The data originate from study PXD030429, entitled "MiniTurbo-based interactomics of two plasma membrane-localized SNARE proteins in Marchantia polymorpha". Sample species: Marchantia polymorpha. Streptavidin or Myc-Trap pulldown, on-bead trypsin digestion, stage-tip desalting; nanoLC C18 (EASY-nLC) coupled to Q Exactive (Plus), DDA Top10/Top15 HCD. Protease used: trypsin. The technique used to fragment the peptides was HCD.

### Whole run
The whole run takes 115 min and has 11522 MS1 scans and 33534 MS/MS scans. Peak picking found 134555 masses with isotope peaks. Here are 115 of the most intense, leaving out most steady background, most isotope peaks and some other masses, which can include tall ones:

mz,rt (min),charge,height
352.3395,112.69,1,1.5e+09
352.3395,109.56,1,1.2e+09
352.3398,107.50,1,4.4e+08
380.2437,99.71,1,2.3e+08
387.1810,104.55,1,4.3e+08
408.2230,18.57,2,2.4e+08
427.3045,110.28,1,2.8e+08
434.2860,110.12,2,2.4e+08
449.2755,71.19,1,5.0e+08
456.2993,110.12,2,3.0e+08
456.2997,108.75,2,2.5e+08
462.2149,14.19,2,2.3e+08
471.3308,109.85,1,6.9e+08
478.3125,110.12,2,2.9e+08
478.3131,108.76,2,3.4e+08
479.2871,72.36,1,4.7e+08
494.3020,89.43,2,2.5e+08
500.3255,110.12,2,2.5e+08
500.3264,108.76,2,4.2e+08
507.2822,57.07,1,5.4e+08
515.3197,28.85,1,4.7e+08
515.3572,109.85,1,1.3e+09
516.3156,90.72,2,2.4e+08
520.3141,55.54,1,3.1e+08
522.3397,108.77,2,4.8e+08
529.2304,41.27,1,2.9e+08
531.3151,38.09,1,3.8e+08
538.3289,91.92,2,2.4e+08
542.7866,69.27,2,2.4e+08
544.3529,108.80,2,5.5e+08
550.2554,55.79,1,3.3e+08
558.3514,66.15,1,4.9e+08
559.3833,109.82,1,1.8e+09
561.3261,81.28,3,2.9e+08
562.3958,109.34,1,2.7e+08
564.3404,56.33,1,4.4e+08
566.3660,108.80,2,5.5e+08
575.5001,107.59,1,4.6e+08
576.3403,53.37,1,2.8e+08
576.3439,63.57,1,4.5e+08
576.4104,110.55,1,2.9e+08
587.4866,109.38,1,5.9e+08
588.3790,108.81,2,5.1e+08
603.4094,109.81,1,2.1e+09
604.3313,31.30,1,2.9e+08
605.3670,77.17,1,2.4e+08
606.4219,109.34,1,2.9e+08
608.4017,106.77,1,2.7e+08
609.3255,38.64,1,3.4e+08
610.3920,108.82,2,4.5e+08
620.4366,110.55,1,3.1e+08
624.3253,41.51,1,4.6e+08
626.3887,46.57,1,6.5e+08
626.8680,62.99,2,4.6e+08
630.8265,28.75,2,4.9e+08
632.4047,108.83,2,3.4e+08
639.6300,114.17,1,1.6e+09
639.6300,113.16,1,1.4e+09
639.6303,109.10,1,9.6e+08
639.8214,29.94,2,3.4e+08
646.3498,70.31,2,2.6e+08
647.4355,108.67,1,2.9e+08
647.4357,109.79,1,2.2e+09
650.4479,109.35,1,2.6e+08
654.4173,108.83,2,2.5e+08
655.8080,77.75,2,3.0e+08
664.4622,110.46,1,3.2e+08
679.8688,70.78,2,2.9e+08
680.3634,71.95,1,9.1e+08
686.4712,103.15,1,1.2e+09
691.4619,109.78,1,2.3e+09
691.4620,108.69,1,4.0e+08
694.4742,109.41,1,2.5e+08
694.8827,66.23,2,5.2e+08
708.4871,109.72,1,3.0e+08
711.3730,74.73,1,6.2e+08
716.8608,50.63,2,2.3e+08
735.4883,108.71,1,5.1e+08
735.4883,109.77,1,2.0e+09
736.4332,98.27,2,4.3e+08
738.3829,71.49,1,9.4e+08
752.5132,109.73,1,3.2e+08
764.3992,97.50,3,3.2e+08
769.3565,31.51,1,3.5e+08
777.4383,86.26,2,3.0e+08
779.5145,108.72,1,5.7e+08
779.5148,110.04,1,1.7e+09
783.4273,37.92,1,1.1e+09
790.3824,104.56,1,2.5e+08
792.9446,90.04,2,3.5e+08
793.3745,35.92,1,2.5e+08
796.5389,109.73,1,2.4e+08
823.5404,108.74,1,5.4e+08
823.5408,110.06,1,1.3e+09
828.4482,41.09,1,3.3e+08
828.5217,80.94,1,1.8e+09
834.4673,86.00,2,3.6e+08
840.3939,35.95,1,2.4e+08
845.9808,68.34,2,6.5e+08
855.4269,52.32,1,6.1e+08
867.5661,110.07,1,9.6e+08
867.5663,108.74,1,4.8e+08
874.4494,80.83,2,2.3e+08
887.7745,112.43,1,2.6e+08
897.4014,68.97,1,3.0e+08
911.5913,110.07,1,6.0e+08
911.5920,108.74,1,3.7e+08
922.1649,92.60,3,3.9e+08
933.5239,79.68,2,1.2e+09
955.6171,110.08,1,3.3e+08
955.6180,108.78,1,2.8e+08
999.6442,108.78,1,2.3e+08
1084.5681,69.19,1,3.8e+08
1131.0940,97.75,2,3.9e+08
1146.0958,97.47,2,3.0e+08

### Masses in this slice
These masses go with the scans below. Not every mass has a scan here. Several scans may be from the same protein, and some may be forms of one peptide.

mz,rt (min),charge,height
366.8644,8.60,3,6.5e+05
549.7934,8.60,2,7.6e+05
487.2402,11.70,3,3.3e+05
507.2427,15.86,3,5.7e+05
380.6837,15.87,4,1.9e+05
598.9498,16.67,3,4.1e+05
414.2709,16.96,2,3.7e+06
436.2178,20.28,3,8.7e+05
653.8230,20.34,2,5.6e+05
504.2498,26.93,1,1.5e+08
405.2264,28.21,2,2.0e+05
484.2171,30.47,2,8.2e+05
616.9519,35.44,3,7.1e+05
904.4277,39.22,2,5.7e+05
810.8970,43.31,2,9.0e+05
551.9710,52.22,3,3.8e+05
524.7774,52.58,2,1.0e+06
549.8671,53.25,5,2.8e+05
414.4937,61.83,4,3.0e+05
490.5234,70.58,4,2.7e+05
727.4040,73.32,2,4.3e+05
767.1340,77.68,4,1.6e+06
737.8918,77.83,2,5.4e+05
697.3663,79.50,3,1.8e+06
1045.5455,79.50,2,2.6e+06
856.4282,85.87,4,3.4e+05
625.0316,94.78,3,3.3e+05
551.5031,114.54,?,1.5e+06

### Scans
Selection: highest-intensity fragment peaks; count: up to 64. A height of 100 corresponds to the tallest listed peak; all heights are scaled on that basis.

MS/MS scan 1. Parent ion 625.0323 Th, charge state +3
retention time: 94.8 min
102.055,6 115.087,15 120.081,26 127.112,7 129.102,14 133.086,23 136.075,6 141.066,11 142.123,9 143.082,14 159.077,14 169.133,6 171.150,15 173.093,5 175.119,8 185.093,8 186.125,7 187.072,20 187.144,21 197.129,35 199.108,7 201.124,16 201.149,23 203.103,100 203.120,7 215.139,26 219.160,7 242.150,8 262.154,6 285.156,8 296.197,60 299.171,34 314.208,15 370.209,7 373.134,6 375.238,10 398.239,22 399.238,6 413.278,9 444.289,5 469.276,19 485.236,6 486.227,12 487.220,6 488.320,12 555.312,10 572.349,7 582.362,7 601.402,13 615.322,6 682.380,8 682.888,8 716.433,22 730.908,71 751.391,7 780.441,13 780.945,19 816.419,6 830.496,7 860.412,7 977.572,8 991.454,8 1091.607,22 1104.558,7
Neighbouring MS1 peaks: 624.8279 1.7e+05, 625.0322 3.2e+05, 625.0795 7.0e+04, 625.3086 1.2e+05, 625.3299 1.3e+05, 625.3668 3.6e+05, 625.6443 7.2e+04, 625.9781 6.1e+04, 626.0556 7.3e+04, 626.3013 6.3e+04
Fragment assignments: imm(F) = 120.081, y1+ = 175.119, a2+ = 187.144, b2-H2O+ = 197.129, b2+ = 215.139, y2+ = 262.154, b3-H2O+ = 296.197, b3+ = 314.208, internal PSGK = 370.209, y3+ = 375.238, b4+ = 413.278, internal PSGKD = 485.236, y4+ = 488.320, y5+ = 601.402, y12++ = 682.380, y12++ iso1 = 682.888, y6+ = 716.433, y13++ = 730.908, y14++ = 780.441, y14++ iso1 = 780.945, y9+ = 1091.607
Match: ITVVPSGKDFIDIILSR - confident

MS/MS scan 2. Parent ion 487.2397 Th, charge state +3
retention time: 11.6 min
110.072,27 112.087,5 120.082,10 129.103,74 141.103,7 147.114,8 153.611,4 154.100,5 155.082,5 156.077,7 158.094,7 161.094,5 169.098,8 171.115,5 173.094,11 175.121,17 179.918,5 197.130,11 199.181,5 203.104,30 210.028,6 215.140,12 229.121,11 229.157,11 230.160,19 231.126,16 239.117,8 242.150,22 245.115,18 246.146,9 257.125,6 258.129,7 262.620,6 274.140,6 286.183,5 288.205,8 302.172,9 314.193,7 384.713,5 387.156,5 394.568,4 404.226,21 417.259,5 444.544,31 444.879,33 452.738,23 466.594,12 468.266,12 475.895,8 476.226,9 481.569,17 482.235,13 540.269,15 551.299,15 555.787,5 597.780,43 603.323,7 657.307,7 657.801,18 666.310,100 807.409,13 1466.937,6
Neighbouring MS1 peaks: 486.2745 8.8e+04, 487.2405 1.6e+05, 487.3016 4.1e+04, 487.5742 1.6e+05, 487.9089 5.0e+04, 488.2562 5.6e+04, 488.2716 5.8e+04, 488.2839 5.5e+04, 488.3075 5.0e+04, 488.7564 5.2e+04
Fragment assignments: imm(H) = 110.072, imm(R-NH3) = 112.087, imm(F) = 120.082, y1-NH3+ = 158.094, y1+ = 175.121, y4+ = 404.226, y11+++ = 444.544, y11+++ iso1 = 444.879, precursor-NH3+++ = 481.569, y9++ = 540.269, y5+ = 551.299, y10++ = 597.780, y11-H2O++ = 657.307, y11-NH3++ = 657.801, y11++ = 666.310
Match: KHDRDQEFTAGR - confident

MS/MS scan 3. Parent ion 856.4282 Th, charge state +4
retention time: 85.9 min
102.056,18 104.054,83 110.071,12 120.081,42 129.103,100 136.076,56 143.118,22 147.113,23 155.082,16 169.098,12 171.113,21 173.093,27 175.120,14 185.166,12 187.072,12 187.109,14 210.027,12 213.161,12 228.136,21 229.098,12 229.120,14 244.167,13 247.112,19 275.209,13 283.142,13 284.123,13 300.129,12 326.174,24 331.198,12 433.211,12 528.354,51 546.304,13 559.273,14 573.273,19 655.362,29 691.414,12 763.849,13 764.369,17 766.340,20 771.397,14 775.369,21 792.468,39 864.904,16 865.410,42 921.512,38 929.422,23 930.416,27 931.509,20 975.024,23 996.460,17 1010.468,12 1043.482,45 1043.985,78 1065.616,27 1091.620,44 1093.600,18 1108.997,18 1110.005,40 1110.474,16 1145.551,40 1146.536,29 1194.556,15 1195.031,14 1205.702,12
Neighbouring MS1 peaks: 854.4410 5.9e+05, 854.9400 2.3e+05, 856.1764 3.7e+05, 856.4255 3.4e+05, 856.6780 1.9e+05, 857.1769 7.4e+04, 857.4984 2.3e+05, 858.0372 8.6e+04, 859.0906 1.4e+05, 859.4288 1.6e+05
Fragment assignments: imm(E) = 102.056, imm(M) = 104.054, imm(H) = 110.071, imm(F) = 120.081, y1-H2O+ = 129.103, imm(Y) = 136.076, y1+ = 147.113, y2+ = 275.209, internal NNA = 300.129, y5+ = 528.354, y10++ = 546.304, b5+ = 559.273, y6+ = 691.414, y7+ = 792.468, b15++ = 864.904, b15++ iso1 = 865.410, y8+ = 921.512, b16++ = 929.422, b18++ = 1043.482, b18++ iso1 = 1043.985, y10+ = 1091.620, b19++ = 1108.997
Match: MKNNAIVC(+57.02)NIGHFDNEIDMLGLETYPGVKK selected as M+2 - probable

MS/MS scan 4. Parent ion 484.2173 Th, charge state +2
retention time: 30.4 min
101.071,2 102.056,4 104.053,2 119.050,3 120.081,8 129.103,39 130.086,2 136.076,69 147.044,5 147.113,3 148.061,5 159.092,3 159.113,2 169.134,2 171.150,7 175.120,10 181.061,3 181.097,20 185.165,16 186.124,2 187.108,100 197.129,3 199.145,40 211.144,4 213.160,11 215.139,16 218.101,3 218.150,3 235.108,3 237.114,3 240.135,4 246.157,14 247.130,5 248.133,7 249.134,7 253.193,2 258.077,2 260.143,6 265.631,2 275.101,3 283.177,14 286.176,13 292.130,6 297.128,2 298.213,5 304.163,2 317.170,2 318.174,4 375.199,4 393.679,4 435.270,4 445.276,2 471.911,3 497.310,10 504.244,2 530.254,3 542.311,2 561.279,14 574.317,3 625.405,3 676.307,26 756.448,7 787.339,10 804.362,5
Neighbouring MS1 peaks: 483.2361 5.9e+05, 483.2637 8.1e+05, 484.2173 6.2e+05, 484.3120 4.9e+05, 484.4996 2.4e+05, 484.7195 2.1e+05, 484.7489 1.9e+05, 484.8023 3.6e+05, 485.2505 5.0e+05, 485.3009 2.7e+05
Fragment assignments: imm(Q) = 101.071, imm(E) = 102.056, imm(Y) = 136.076, imm(W) = 159.092, y1+ = 175.120, y2+ = 246.157, b2-NH3+ = 275.101, b2+ = 292.130, y3+ = 375.199, y6-H2O++ = 393.679, y4+ = 561.279, y5+ = 676.307, y6-NH3+ = 787.339, y6+ = 804.362
Match: YQDWEAR - confident

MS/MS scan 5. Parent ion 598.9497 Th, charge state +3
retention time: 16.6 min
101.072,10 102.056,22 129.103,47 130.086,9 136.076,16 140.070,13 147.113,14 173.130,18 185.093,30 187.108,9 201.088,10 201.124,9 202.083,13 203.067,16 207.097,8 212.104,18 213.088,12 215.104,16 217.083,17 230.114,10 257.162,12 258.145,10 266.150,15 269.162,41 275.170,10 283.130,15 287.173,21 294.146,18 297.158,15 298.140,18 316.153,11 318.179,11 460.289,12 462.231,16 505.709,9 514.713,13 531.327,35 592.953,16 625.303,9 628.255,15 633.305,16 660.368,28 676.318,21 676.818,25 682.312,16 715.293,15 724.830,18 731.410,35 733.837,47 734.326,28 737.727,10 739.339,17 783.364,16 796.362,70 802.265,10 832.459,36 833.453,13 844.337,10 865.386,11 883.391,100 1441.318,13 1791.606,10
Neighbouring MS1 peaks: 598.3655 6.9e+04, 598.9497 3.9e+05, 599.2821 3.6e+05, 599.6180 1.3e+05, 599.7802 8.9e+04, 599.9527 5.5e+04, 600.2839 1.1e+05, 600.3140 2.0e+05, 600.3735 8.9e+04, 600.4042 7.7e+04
Fragment assignments: a1+ = 101.072, imm(E) = 102.056, y1-H2O+ = 129.103, y1-NH3+ = 130.086, y1+ = 147.113, b2-H2O+ = 212.104, b2-NH3+ = 213.088, b2+ = 230.114, y2-H2O+ = 257.162, y2-NH3+ = 258.145, y2+ = 275.170, internal TVD-H2O = 298.140, internal TVD = 316.153, y4+ = 460.289, y5+ = 531.327, precursor-H2O+++ = 592.953, b6-H2O+ = 628.255, y6+ = 660.368, y13++ = 676.318, y13++ iso1 = 676.818, b7-H2O+ = 715.293, y14-H2O++ = 724.830, y7+ = 731.410, y14++ = 733.837, y15++ = 783.364, y8+ = 832.459, b8-H2O+ = 844.337
Match: QTVDSDSETTAEAGKQK - confident
Probably co-isolated: GGSISGGGYGSGGGK [z=2] - b3+ = 202.083, y4+ = 318.179, y6+ = 462.231, y8+ = 682.312, y9+ = 739.339, y10+ = 796.362, y11+ = 883.391

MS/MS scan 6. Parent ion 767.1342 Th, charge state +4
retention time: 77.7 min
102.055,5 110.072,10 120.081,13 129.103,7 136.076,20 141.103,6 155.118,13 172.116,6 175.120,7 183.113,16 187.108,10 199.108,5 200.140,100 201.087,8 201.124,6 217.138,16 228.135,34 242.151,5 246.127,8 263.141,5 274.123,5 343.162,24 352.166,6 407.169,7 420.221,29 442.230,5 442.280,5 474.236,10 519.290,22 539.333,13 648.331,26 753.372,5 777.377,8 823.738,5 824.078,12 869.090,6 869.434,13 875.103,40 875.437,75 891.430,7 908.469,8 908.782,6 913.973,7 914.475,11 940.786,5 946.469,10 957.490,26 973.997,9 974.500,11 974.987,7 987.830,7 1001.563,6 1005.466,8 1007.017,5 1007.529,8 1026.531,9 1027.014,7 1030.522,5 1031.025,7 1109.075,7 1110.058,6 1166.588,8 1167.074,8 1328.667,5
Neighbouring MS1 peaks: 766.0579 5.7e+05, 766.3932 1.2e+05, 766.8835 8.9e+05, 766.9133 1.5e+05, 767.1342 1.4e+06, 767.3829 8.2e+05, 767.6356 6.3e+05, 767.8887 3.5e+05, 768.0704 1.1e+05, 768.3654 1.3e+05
Fragment assignments: imm(E) = 102.055, imm(H) = 110.072, imm(F) = 120.081, y1+ = 175.120, internal VS = 187.108, a2+ = 200.140, b2+ = 228.135, b3+ = 343.162, internal PGHD = 407.169, y4+ = 420.221, b4+ = 442.230, y5+ = 519.290, y6+ = 648.331, y7+ = 777.377, y23+++ = 823.738, y23+++ iso1 = 824.078, y25+++ = 875.103, y25+++ iso1 = 875.437, y8+ = 891.430, y17++ = 913.973, y17++ iso1 = 914.475, y27+++ = 946.469, y18++ = 957.490, b19++ = 973.997, b19++ iso1 = 974.500, y9+ = 1005.466, y19++ = 1007.017, b20++ = 1030.522, b20++ iso1 = 1031.025, y21++ = 1109.075, y22++ = 1166.588, y12+ = 1328.667
Match: NIDVPGHDGFVSGAVRDPLLNNEEVGSTR selected as M+1 - confident

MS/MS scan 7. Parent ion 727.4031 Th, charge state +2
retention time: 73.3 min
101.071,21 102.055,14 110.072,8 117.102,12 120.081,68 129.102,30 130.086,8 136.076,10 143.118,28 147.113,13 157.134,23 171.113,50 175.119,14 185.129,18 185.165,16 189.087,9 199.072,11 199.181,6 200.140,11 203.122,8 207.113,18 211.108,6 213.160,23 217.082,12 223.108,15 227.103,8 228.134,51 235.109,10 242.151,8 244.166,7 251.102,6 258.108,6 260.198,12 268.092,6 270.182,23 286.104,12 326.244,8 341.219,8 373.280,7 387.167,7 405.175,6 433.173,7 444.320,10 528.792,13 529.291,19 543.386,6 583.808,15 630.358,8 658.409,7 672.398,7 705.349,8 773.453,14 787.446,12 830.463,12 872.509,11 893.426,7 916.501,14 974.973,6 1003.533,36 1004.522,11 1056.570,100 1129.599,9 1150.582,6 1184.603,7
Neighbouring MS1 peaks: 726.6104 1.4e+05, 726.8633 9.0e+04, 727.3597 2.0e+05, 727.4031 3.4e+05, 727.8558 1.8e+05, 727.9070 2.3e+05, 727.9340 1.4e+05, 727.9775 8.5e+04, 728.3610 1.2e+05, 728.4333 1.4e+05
Fragment assignments: imm(Q) = 101.071, imm(E) = 102.055, a2+ = 143.118, b2+ = 171.113, y1+ = 175.119, b3+ = 270.182, y9++ = 528.792, y10-H2O++ = 583.808, y5+ = 630.358, y9+ = 1056.570
Match: AVVQPETVENVLR - confident
Probably co-isolated: ESSFSEEDVALLK [z=2] - y1+ = 147.113, b2+ = 217.082, y2+ = 260.198, y3+ = 373.280, y4+ = 444.320, y5+ = 543.386, y6+ = 658.409, y8+ = 916.501, y9+ = 1003.533

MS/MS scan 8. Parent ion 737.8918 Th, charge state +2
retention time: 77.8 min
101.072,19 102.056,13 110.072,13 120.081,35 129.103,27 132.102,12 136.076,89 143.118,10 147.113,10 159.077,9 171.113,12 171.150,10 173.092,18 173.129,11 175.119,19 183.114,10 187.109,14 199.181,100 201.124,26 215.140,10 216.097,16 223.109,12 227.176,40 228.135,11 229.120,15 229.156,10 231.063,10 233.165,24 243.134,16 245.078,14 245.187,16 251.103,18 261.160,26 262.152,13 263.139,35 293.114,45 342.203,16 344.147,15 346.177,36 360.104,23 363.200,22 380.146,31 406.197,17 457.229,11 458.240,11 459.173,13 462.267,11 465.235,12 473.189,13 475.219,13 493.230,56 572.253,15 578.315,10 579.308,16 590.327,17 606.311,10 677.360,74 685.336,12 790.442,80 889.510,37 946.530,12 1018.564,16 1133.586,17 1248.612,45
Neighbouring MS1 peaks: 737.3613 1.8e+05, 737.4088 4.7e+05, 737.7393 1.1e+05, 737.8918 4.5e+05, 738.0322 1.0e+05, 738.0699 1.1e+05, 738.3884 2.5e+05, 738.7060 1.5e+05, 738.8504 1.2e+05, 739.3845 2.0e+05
Fragment assignments: imm(Q) = 101.072, imm(E) = 102.056, y1+ = 175.119, a2+ = 199.181, b2+ = 227.176, y2+ = 262.152, b3+ = 342.203, internal LDD = 344.147, y3-NH3+ = 346.177, internal DDE = 360.104, y3+ = 363.200, b4+ = 457.229, internal DDEV = 459.173, y4+ = 462.267, internal LDDE = 473.189, y5+ = 590.327, y6+ = 677.360, b6+ = 685.336, y7+ = 790.442, y8+ = 889.510, y9+ = 1018.564, y10+ = 1133.586, y11+ = 1248.612
Match: LLDDEVLSQVTSR - confident

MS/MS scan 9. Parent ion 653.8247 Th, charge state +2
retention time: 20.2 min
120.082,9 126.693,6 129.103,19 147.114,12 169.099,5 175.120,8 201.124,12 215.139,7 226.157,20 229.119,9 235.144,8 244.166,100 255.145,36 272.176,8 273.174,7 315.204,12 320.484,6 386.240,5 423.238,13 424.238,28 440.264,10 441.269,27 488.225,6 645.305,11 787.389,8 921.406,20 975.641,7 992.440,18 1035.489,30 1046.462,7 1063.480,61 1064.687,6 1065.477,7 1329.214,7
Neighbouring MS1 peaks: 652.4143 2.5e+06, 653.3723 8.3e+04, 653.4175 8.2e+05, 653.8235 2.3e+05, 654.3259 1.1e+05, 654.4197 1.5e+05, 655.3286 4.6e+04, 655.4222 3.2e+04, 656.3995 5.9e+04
Fragment assignments: imm(F) = 120.082, y1-H2O+ = 129.103, y1+ = 147.114, internal AP = 169.099, y2-H2O+ = 226.157, y2+ = 244.166, y3+ = 315.204, y4+ = 386.240, b4-NH3+ = 488.225, precursor-NH3++ = 645.305, b8+ = 921.406, b9+ = 992.440, a10+ = 1035.489, b10-NH3+ = 1046.462, b10+ = 1063.480
Match: NSFREGTEAAPK - probable

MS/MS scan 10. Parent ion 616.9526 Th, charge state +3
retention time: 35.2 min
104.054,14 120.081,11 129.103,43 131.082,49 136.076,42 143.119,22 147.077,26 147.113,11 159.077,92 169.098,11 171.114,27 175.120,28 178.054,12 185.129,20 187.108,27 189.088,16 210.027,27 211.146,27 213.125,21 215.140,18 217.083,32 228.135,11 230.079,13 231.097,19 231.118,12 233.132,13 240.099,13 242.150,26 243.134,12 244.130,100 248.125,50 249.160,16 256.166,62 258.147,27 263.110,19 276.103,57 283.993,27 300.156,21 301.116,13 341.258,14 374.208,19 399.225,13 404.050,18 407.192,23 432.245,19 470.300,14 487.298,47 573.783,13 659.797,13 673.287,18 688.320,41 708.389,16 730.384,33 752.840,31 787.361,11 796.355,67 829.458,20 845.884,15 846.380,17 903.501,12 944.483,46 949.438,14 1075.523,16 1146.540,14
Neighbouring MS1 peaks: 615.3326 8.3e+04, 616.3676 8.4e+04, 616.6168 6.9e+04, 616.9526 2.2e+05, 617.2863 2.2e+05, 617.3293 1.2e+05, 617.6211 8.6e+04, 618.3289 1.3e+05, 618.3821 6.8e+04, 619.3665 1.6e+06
Fragment assignments: imm(M) = 104.054, a2+ = 131.082, b2+ = 159.077, y1+ = 175.120, internal GGD = 230.079, b3+ = 258.147, internal GGDA = 301.116, y4+ = 487.298, y10++ = 573.783, y13++ = 688.320, y6+ = 730.384, y14++ = 752.840, y15-H2O++ = 787.361, y15++ = 796.355, y7+ = 829.458, y16++ = 845.884, y16++ iso1 = 846.380, y8+ = 944.483, y9+ = 1075.523
Match: SAVSEGGDAMDVDQPSKR - confident

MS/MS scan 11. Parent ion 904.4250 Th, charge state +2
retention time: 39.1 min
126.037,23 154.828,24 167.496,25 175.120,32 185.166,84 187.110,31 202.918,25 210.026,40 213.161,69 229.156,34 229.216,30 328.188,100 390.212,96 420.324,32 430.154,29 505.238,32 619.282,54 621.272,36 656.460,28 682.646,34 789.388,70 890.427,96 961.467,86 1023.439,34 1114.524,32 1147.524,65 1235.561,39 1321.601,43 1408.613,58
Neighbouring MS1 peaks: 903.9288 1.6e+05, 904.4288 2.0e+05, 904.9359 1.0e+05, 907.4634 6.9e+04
Fragment assignments: y1+ = 175.120, a2+ = 185.166, b2+ = 213.161, b3+ = 328.188, y4+ = 390.212, y5+ = 505.238, y6+ = 619.282, y8+ = 789.388, y9+ = 890.427, y10+ = 961.467, y12+ = 1147.524, y14+ = 1321.601, y15+ = 1408.613
Match: LVDASSSGEATGINDGASR selected as M+1 - confident

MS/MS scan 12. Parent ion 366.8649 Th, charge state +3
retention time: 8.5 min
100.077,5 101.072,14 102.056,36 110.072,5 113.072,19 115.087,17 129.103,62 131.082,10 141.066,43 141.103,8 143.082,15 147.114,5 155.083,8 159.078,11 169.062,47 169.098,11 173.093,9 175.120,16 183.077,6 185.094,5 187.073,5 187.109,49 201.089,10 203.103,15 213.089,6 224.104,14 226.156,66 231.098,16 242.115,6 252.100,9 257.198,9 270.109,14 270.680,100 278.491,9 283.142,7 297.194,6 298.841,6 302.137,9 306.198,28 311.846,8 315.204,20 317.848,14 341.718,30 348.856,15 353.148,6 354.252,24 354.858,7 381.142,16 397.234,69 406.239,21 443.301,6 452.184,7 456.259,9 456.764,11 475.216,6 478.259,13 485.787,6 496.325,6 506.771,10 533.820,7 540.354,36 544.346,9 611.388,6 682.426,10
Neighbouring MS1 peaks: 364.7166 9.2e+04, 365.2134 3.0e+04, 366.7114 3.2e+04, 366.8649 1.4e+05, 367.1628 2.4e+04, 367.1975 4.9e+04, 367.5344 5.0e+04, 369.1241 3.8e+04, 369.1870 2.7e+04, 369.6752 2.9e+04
Fragment assignments: a1+ = 102.056, internal AA-CO = 115.087, internal AA = 143.082, a2+ = 159.078, b2-H2O+ = 169.062, y2-H2O+ = 169.098, internal EA-CO = 173.093, internal EA-H2O = 183.077, b2+ = 187.073, y2+ = 187.109, internal EA = 201.089, internal TE-CO = 203.103, internal TE-H2O = 213.089, internal PK = 226.156, internal TE = 231.098, internal KK = 257.198, b3-H2O+ = 270.109, y5++ = 270.680, y3-H2O+ = 297.194, internal TEA = 302.137, y6++ = 306.198, y3+ = 315.204, y7++ = 341.718, internal PKK = 354.252, y8-H2O++ = 397.234, y8++ = 406.239, y4+ = 443.301, y9++ = 456.764, y5+ = 540.354, y6+ = 611.388, y7+ = 682.426
Match: EGTEAAPKKPA - confident

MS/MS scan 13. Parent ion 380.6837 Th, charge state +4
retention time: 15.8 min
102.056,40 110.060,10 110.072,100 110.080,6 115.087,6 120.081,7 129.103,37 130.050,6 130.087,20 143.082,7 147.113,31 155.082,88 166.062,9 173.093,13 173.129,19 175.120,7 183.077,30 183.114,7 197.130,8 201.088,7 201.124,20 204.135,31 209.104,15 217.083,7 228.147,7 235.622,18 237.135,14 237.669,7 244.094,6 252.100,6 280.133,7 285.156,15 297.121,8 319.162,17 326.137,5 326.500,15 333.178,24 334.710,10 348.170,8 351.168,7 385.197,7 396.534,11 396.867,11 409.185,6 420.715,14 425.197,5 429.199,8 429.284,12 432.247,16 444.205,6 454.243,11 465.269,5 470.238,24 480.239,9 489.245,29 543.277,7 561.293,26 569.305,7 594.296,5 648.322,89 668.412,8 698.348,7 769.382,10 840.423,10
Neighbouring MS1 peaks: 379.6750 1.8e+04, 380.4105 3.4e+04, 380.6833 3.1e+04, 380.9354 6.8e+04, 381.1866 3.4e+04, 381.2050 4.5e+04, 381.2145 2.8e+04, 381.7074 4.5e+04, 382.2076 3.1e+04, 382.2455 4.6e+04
Fragment assignments: a1+ = 102.056, imm(H) = 110.072, internal AA-CO = 115.087, y1-H2O+ = 129.103, y1-NH3+ = 130.087, internal AA = 143.082, y1+ = 147.113, a2+ = 173.093, b2-H2O+ = 183.077, b2+ = 201.088, internal HA = 209.104, y4++ = 235.622, internal VH = 237.135, internal NE = 244.094, y5++ = 285.156, b3-H2O+ = 297.121, y9+++ = 326.500, y3+ = 333.178, y7++ = 385.197, internal HAAE = 409.185, y8++ = 420.715, y4+ = 470.238, y9-H2O++ = 480.239, y9++ = 489.245, y5+ = 569.305, y11-H2O++ = 594.296, y6+ = 698.348, y7+ = 769.382, y8+ = 840.423
Match: EANEVHAAEVHGEK - confident

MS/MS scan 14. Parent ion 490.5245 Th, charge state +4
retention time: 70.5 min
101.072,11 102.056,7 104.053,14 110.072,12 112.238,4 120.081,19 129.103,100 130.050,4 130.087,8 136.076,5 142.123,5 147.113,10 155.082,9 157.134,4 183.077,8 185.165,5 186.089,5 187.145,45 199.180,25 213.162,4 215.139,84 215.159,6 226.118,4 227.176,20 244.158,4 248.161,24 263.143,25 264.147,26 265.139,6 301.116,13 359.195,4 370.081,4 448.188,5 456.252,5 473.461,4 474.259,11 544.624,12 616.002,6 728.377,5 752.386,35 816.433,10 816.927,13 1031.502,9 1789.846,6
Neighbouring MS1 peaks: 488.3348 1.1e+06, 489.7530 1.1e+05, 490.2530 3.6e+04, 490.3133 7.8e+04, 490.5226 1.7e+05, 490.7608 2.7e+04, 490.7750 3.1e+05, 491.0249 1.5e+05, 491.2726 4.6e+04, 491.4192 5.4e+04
Fragment assignments: imm(Q) = 101.072, imm(E) = 102.056, imm(F) = 120.081, y1-H2O+ = 129.103, y1-NH3+ = 130.087, y1+ = 147.113, a2+ = 187.145, b2+ = 215.139, internal PQ = 226.118, y2+ = 248.161, y3-H2O+ = 359.195, y4+ = 474.259, y13+++ = 544.624, y15+++ = 616.002, y12++ = 752.386, y13++ = 816.433
Match: ITIKPQTDRWVFPETK - probable

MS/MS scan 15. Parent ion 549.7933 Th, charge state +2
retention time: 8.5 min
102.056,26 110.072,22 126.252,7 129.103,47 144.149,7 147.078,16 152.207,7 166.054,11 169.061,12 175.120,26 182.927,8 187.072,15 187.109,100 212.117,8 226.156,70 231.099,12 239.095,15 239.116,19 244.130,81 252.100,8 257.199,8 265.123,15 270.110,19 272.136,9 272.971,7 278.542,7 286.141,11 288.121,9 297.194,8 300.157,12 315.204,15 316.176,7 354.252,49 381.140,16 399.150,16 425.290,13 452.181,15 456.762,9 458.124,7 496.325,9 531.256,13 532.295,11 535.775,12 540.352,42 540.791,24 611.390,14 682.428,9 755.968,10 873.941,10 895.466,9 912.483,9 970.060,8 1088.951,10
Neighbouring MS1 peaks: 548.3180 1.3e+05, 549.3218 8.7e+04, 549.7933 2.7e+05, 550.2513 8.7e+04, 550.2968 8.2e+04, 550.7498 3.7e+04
Same neutral mass as scan 12, in a different charge state and at about the same time. The peaks in common include that scan's b2+, y2+, y3+, y5+, y6+, y7+ and y9++.
Fragment assignments: a1+ = 102.056, b2-H2O+ = 169.061, b2+ = 187.072, y2+ = 187.109, b3-H2O+ = 270.110, b3+ = 288.121, y3-H2O+ = 297.194, y3+ = 315.204, internal PKK = 354.252, b4-H2O+ = 399.150, y4-H2O+ = 425.290, y9++ = 456.762, y5+ = 540.352, precursor-H2O++ = 540.791, y6+ = 611.390, y7+ = 682.428, b9+ = 912.483
Match: EGTEAAPKKPA - confident

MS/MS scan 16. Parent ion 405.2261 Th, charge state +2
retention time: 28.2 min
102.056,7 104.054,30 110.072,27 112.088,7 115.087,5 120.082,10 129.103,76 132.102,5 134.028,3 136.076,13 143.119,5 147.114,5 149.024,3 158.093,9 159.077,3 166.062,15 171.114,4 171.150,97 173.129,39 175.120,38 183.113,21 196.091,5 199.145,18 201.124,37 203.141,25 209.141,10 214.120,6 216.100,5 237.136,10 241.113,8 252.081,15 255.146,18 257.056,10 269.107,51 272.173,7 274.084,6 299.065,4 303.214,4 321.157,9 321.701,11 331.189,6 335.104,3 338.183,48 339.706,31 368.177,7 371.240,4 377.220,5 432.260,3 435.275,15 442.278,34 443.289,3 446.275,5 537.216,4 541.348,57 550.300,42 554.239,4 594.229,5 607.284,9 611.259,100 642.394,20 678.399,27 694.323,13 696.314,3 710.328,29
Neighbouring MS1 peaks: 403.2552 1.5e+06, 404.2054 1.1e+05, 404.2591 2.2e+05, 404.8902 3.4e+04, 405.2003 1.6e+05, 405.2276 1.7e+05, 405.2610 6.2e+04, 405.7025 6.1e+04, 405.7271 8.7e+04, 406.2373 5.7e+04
Fragment assignments: imm(M) = 104.054, imm(H) = 110.072, imm(R-NH3) = 112.088, y1-NH3+ = 158.093, y1+ = 175.120, a2+ = 241.113, y2-NH3+ = 255.146, b2+ = 269.107, y2+ = 272.173, y6-NH3++ = 331.189, y6++ = 339.706, b3+ = 368.177, y3+ = 371.240, y4+ = 442.278, y5+ = 541.348, y6+ = 678.399
Match: MHVAVPR - confident

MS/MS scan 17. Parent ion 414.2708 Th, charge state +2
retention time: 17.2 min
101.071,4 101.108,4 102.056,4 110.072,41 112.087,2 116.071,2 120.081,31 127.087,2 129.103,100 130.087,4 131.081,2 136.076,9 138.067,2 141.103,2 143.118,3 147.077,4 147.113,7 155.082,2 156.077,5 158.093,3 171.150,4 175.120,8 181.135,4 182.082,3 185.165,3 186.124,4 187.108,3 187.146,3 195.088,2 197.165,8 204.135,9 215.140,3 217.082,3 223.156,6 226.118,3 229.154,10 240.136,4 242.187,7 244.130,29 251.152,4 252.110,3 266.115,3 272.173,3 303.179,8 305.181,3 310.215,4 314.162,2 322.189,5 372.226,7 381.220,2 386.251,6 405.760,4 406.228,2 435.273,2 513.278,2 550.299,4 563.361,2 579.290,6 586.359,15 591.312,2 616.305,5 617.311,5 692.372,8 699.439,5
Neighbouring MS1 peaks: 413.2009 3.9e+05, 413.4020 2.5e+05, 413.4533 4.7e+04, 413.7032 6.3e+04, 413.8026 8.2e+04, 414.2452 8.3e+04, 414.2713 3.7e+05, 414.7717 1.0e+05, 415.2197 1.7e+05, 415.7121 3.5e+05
Fragment assignments: imm(Q) = 101.071, a1+ = 101.108, y1+ = 147.077, y2-H2O+ = 226.118, b2+ = 242.187, y2+ = 244.130, y3+ = 372.226, precursor-NH3++ = 405.760, y5+ = 586.359, y6+ = 699.439
Match: KITIKPQ - probable

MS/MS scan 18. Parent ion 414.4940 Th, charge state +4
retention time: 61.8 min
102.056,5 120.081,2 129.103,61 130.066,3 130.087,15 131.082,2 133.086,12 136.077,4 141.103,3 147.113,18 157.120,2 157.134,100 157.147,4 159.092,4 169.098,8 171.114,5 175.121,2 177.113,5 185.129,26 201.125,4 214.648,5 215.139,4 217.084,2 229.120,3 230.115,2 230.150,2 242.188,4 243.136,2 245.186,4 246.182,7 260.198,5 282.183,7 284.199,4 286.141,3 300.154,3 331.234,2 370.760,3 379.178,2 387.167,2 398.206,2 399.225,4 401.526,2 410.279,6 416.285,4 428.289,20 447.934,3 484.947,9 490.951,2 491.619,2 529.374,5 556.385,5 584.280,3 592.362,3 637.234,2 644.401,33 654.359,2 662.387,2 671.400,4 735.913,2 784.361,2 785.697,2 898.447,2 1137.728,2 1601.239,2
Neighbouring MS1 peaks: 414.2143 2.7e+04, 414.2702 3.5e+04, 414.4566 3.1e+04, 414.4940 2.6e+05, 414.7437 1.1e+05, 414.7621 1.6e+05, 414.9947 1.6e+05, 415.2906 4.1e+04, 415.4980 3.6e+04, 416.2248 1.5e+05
Fragment assignments: imm(E) = 102.056, y1-H2O+ = 129.103, y1-NH3+ = 130.087, internal PA-CO = 141.103, y1+ = 147.113, a2+ = 157.134, imm(W) = 159.092, internal PA = 169.098, b2+ = 185.129, y4++ = 214.648, internal IE-CO = 215.139, internal TK = 230.150, y2-H2O+ = 242.188, internal IE = 243.136, y2+ = 260.198, internal PAL = 282.183, internal IEG = 300.154, y3+ = 331.234, y7++ = 370.760, internal WEA = 387.167, y4-H2O+ = 410.279, y4+ = 428.289, y12+++ = 447.934, y13+++ = 490.951, y5+ = 556.385, y10++ = 592.362, b12-NH3++ = 654.359, y12-H2O++ = 662.387, y12++ = 671.400, y13++ = 735.913, b8-NH3+ = 898.447
Match: AIEGTKWEALKPALK - confident

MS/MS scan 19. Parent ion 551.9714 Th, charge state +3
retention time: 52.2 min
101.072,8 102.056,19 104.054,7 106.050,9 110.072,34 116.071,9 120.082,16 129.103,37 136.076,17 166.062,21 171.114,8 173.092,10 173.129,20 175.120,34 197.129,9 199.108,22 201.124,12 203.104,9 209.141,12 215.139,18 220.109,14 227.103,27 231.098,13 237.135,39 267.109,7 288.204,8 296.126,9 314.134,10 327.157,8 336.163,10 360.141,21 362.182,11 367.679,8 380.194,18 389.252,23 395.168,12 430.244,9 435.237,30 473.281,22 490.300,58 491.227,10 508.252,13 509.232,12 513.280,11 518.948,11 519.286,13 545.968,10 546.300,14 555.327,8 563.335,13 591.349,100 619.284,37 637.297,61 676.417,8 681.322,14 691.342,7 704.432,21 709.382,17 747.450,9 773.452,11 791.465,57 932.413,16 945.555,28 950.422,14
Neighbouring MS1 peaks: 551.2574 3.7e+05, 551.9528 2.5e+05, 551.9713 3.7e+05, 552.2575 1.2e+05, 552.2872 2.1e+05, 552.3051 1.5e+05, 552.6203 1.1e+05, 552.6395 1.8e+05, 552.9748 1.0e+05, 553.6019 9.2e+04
Fragment assignments: imm(E) = 102.056, imm(H) = 110.072, imm(Y) = 136.076, y1+ = 175.120, a2+ = 209.141, b2+ = 237.135, internal TEE = 360.141, y3+ = 435.237, y8++ = 473.281, y13+++ = 518.948, y13+++ iso1 = 519.286, precursor-H2O+++ = 545.968, precursor-H2O+++ iso1 = 546.300, y4+ = 563.335, y5+ = 676.417, b6-H2O+ = 691.342, y6+ = 747.450, y8+ = 945.555
Match: VHTEEIPTALKPYR - confident

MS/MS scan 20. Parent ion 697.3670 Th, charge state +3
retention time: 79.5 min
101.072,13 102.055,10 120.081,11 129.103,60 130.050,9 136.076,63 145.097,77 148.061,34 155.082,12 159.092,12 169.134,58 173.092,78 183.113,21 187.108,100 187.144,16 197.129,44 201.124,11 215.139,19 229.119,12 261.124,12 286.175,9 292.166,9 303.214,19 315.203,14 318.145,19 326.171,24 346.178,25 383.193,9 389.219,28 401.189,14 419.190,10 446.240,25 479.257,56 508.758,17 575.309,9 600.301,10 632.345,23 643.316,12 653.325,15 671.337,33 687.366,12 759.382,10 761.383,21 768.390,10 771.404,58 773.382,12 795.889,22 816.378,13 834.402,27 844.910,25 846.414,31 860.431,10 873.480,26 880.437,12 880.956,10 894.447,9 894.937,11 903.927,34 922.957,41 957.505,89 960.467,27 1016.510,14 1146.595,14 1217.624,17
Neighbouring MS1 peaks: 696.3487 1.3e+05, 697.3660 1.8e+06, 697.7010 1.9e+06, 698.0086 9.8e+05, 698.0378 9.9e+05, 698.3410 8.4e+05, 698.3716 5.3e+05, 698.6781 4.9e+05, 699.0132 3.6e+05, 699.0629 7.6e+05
Fragment assignments: imm(Q) = 101.072, imm(E) = 102.055, imm(Y) = 136.076, y2+ = 187.108, a2+ = 187.144, b2-H2O+ = 197.129, b2+ = 215.139, b3+ = 286.175, y3+ = 315.203, internal GPY = 318.145, internal PVE = 326.171, b4-H2O+ = 383.193, internal PYK = 389.219, internal GPYK = 446.240, y9++ = 479.257, b6+ = 600.301, y6+ = 632.345, b7-H2O+ = 653.325, b7+ = 671.337, y7+ = 761.383, b8+ = 834.402, y17-NH3++ = 894.447, y9+ = 957.505, b10-H2O+ = 1016.510
Match: LTADQAAYISVPVEGPYKPA - confident

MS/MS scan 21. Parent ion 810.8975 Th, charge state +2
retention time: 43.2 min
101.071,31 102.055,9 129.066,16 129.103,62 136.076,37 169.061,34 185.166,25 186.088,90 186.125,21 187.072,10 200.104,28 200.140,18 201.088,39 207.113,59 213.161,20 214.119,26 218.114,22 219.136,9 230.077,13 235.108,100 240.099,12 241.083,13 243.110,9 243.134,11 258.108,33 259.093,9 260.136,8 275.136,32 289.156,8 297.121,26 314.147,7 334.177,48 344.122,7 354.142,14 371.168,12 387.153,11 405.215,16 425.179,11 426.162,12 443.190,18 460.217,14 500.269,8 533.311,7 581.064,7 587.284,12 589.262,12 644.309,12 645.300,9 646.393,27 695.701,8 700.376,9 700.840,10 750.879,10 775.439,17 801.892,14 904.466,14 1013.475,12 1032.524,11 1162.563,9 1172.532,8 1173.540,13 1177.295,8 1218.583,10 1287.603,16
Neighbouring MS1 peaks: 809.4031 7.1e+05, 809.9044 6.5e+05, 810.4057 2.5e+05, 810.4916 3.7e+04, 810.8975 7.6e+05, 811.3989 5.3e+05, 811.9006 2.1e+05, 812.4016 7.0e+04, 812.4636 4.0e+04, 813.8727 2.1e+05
Fragment assignments: imm(Q) = 101.071, imm(E) = 102.055, imm(Y) = 136.076, internal EG-H2O = 169.061, internal GQ = 186.088, internal EG = 187.072, y2-H2O+ = 200.104, internal AK = 200.140, y2-NH3+ = 201.088, a2+ = 207.113, y2+ = 218.114, b2+ = 235.108, internal EE-H2O = 241.083, internal GQG = 243.110, internal LE = 243.134, y3-NH3+ = 258.108, internal EE = 259.093, y3+ = 275.136, internal QGQ = 314.147, b3+ = 334.177, internal GQGQ = 371.168, internal EEQ = 387.153, b4+ = 405.215, y5-NH3+ = 443.190, y5+ = 460.217, internal KLEE = 500.269, b5+ = 533.311, y6+ = 589.262, y12++ = 644.309, b6+ = 646.393, b7+ = 775.439, precursor-H2O++ = 801.892, b8+ = 904.466, b9+ = 1032.524, b11+ = 1218.583, y12+ = 1287.603
Match: AYVAKLEEQEGQGQA - confident

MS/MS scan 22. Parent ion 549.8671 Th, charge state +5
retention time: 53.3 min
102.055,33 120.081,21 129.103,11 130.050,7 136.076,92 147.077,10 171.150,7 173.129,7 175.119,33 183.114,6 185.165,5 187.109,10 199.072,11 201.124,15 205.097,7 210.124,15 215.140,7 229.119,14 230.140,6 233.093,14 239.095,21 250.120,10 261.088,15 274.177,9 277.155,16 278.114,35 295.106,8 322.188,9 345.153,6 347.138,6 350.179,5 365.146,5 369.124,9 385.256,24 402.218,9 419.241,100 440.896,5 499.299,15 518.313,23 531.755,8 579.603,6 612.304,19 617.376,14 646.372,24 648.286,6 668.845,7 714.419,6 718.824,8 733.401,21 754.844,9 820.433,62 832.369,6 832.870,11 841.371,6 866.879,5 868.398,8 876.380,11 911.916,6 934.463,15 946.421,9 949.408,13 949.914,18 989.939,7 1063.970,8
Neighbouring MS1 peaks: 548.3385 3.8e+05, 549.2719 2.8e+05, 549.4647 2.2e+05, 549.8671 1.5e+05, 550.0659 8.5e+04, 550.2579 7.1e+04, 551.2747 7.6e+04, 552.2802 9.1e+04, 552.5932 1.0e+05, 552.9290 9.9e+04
Fragment assignments: imm(E) = 102.055, imm(F) = 120.081, y1+ = 175.119, a2+ = 201.124, y3++ = 210.124, b2+ = 229.119, y2+ = 322.188, y3-NH3+ = 402.218, y3+ = 419.241, y4+ = 518.313, y5+ = 617.376, b14++ = 832.870, b15++ = 868.398, b16++ = 911.916, b8-NH3+ = 946.421, b18-H2O++ = 989.939
Match: IDPEEKHNDRTDVDASSSEVVPFR selected as M+3 - probable

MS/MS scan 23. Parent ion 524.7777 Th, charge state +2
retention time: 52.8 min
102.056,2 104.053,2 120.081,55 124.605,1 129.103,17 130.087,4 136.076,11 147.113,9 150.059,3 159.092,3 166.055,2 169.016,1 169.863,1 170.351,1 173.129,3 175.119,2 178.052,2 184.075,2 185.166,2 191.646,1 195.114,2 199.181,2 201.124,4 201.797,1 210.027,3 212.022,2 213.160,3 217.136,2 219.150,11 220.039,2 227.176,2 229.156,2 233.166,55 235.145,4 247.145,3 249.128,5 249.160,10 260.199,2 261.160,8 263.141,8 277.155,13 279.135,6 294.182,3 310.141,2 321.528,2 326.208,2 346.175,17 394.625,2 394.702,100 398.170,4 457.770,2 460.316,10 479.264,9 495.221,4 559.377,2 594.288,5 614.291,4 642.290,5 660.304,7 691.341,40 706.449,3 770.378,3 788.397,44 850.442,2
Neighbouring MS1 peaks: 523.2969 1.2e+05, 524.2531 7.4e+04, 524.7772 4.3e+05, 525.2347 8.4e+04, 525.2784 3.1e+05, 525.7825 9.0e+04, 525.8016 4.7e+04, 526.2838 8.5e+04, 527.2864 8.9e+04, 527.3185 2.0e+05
Fragment assignments: imm(F) = 120.081, y1-H2O+ = 129.103, y1-NH3+ = 130.087, y1+ = 147.113, internal PP = 195.114, a2+ = 233.166, b2+ = 261.160, y2-NH3+ = 277.155, y2+ = 294.182, internal PPD = 310.141, y6++ = 346.175, y7++ = 394.702, internal PDGQ = 398.170, y4+ = 479.264, internal PPDGQ = 495.221, y5+ = 594.288, internal PPDGQF = 642.290, y6+ = 691.341, y7-H2O+ = 770.378, y7+ = 788.397
Match: FIPPDGQFK - probable

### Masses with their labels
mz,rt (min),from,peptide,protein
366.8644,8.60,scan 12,EGTEAAPKKPA,Ribosomal protein L37 (A0A176VKT8)
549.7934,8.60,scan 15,EGTEAAPKKPA,Ribosomal protein L37 (A0A176VKT8)
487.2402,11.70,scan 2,KHDRDQEFTAGR,Nucleolar GTP-binding protein 1 (A0AAF6BSK5)
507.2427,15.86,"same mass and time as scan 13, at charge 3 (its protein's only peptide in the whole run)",EANEVHAAEVHGEK,CUE domain-containing protein (A0AAF6ALV1) (rests on one peptide)
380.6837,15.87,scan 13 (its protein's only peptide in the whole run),EANEVHAAEVHGEK,CUE domain-containing protein (A0AAF6ALV1) (rests on one peptide)
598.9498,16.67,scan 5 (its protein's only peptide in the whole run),QTVDSDSETTAEAGKQK,Cyanobacterial aminoacyl-tRNA synthetase CAAD domain-containing protein (A0A176VTX5) (rests on one peptide)
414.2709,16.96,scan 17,KITIKPQ,Adenosylhomocysteinase (A0A176W2L4)
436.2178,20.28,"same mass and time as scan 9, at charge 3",NSFREGTEAAPK,Ribosomal protein L37 (A0A176VKT8)
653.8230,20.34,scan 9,NSFREGTEAAPK,Ribosomal protein L37 (A0A176VKT8)
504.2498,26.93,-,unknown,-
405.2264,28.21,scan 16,MHVAVPR,Nucleolar GTP-binding protein 1 (A0AAF6BSK5)
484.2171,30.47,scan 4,YQDWEAR,MHD domain-containing protein (A0A176W4E6)
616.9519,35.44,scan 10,SAVSEGGDAMDVDQPSKR,Nucleolar GTP-binding protein 1 (A0AAF6BSK5)
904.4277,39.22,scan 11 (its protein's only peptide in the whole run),LVDASSSGEATGINDGASR selected as M+1,NOT2/NOT3/NOT5 C-terminal domain-containing protein (A0A176WQA9) (rests on one peptide)
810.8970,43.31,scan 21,AYVAKLEEQEGQGQA,Large ribosomal subunit protein uL10c (A0AAF6B7D5)
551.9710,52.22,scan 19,VHTEEIPTALKPYR,Large ribosomal subunit protein uL10c (A0AAF6B7D5)
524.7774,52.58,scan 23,FIPPDGQFK,MHD domain-containing protein (A0A176W4E6)
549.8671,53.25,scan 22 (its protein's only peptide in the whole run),IDPEEKHNDRTDVDASSSEVVPFR selected as M+3,CUE domain-containing protein (A0AAF6ALV1) (rests on one peptide)
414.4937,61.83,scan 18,AIEGTKWEALKPALK,Large ribosomal subunit protein uL10c (A0AAF6B7D5)
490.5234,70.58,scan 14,ITIKPQTDRWVFPETK,Adenosylhomocysteinase (A0A176W2L4)
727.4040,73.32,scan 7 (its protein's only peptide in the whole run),AVVQPETVENVLR,Uncharacterized protein (A0A176WMH4) (rests on one peptide)
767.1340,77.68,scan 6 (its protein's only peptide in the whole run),NIDVPGHDGFVSGAVRDPLLNNEEVGSTR selected as M+1,CUE domain-containing protein (A0AAF6ALV1) (rests on one peptide)
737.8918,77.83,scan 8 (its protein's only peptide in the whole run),LLDDEVLSQVTSR,Amino acid transporter transmembrane domain-containing protein (A0A176VKR4) (rests on one peptide)
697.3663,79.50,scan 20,LTADQAAYISVPVEGPYKPA,Adenosylhomocysteinase (A0A176W2L4)
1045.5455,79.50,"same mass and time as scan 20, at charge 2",LTADQAAYISVPVEGPYKPA,Adenosylhomocysteinase (A0A176W2L4)
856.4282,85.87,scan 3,MKNNAIVC(+57.02)NIGHFDNEIDMLGLETYPGVKK selected as M+2,Adenosylhomocysteinase (A0A176W2L4)
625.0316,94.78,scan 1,ITVVPSGKDFIDIILSR,Nucleolar GTP-binding protein 1 (A0AAF6BSK5)
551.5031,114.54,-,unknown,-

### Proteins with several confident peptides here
- Scans 1, 2, 10 and 16: 4 peptides of Nucleolar GTP-binding protein 1 (Mp_6g16060, A0AAF6BSK5). These scans cover residues 9-25, 376-382, 533-544 and 578-595 of its 670 residues.
- Scans 3, 14, 17 and 20: 4 peptides of Adenosylhomocysteinase (AXG93_4360s1170, A0A176W2L4). These scans cover residues 454-499 and 577-596 of its 600 residues.
- Scans 4 and 23: 2 peptides of MHD domain-containing protein (AXG93_2015s1310, A0A176W4E6). These scans cover residues 275-281 and 286-294 of its 450 residues.
- Scans 6, 13 and 22: 3 peptides of CUE domain-containing protein (Mp_1g05540, A0AAF6ALV1). These scans cover residues 84-112, 190-213 and 626-639 of its 987 residues.
- Scans 9, 12 and 15: 2 peptides of Ribosomal protein L37 (AXG93_3256s1680, A0A176VKT8). These scans cover residues 76-90 of its 94 residues.
- Scans 18, 19 and 21: 3 peptides of Large ribosomal subunit protein uL10c (Mp_4g07300, A0AAF6B7D5). These scans cover residues 124-138, 146-159 and 231-245 of its 245 residues.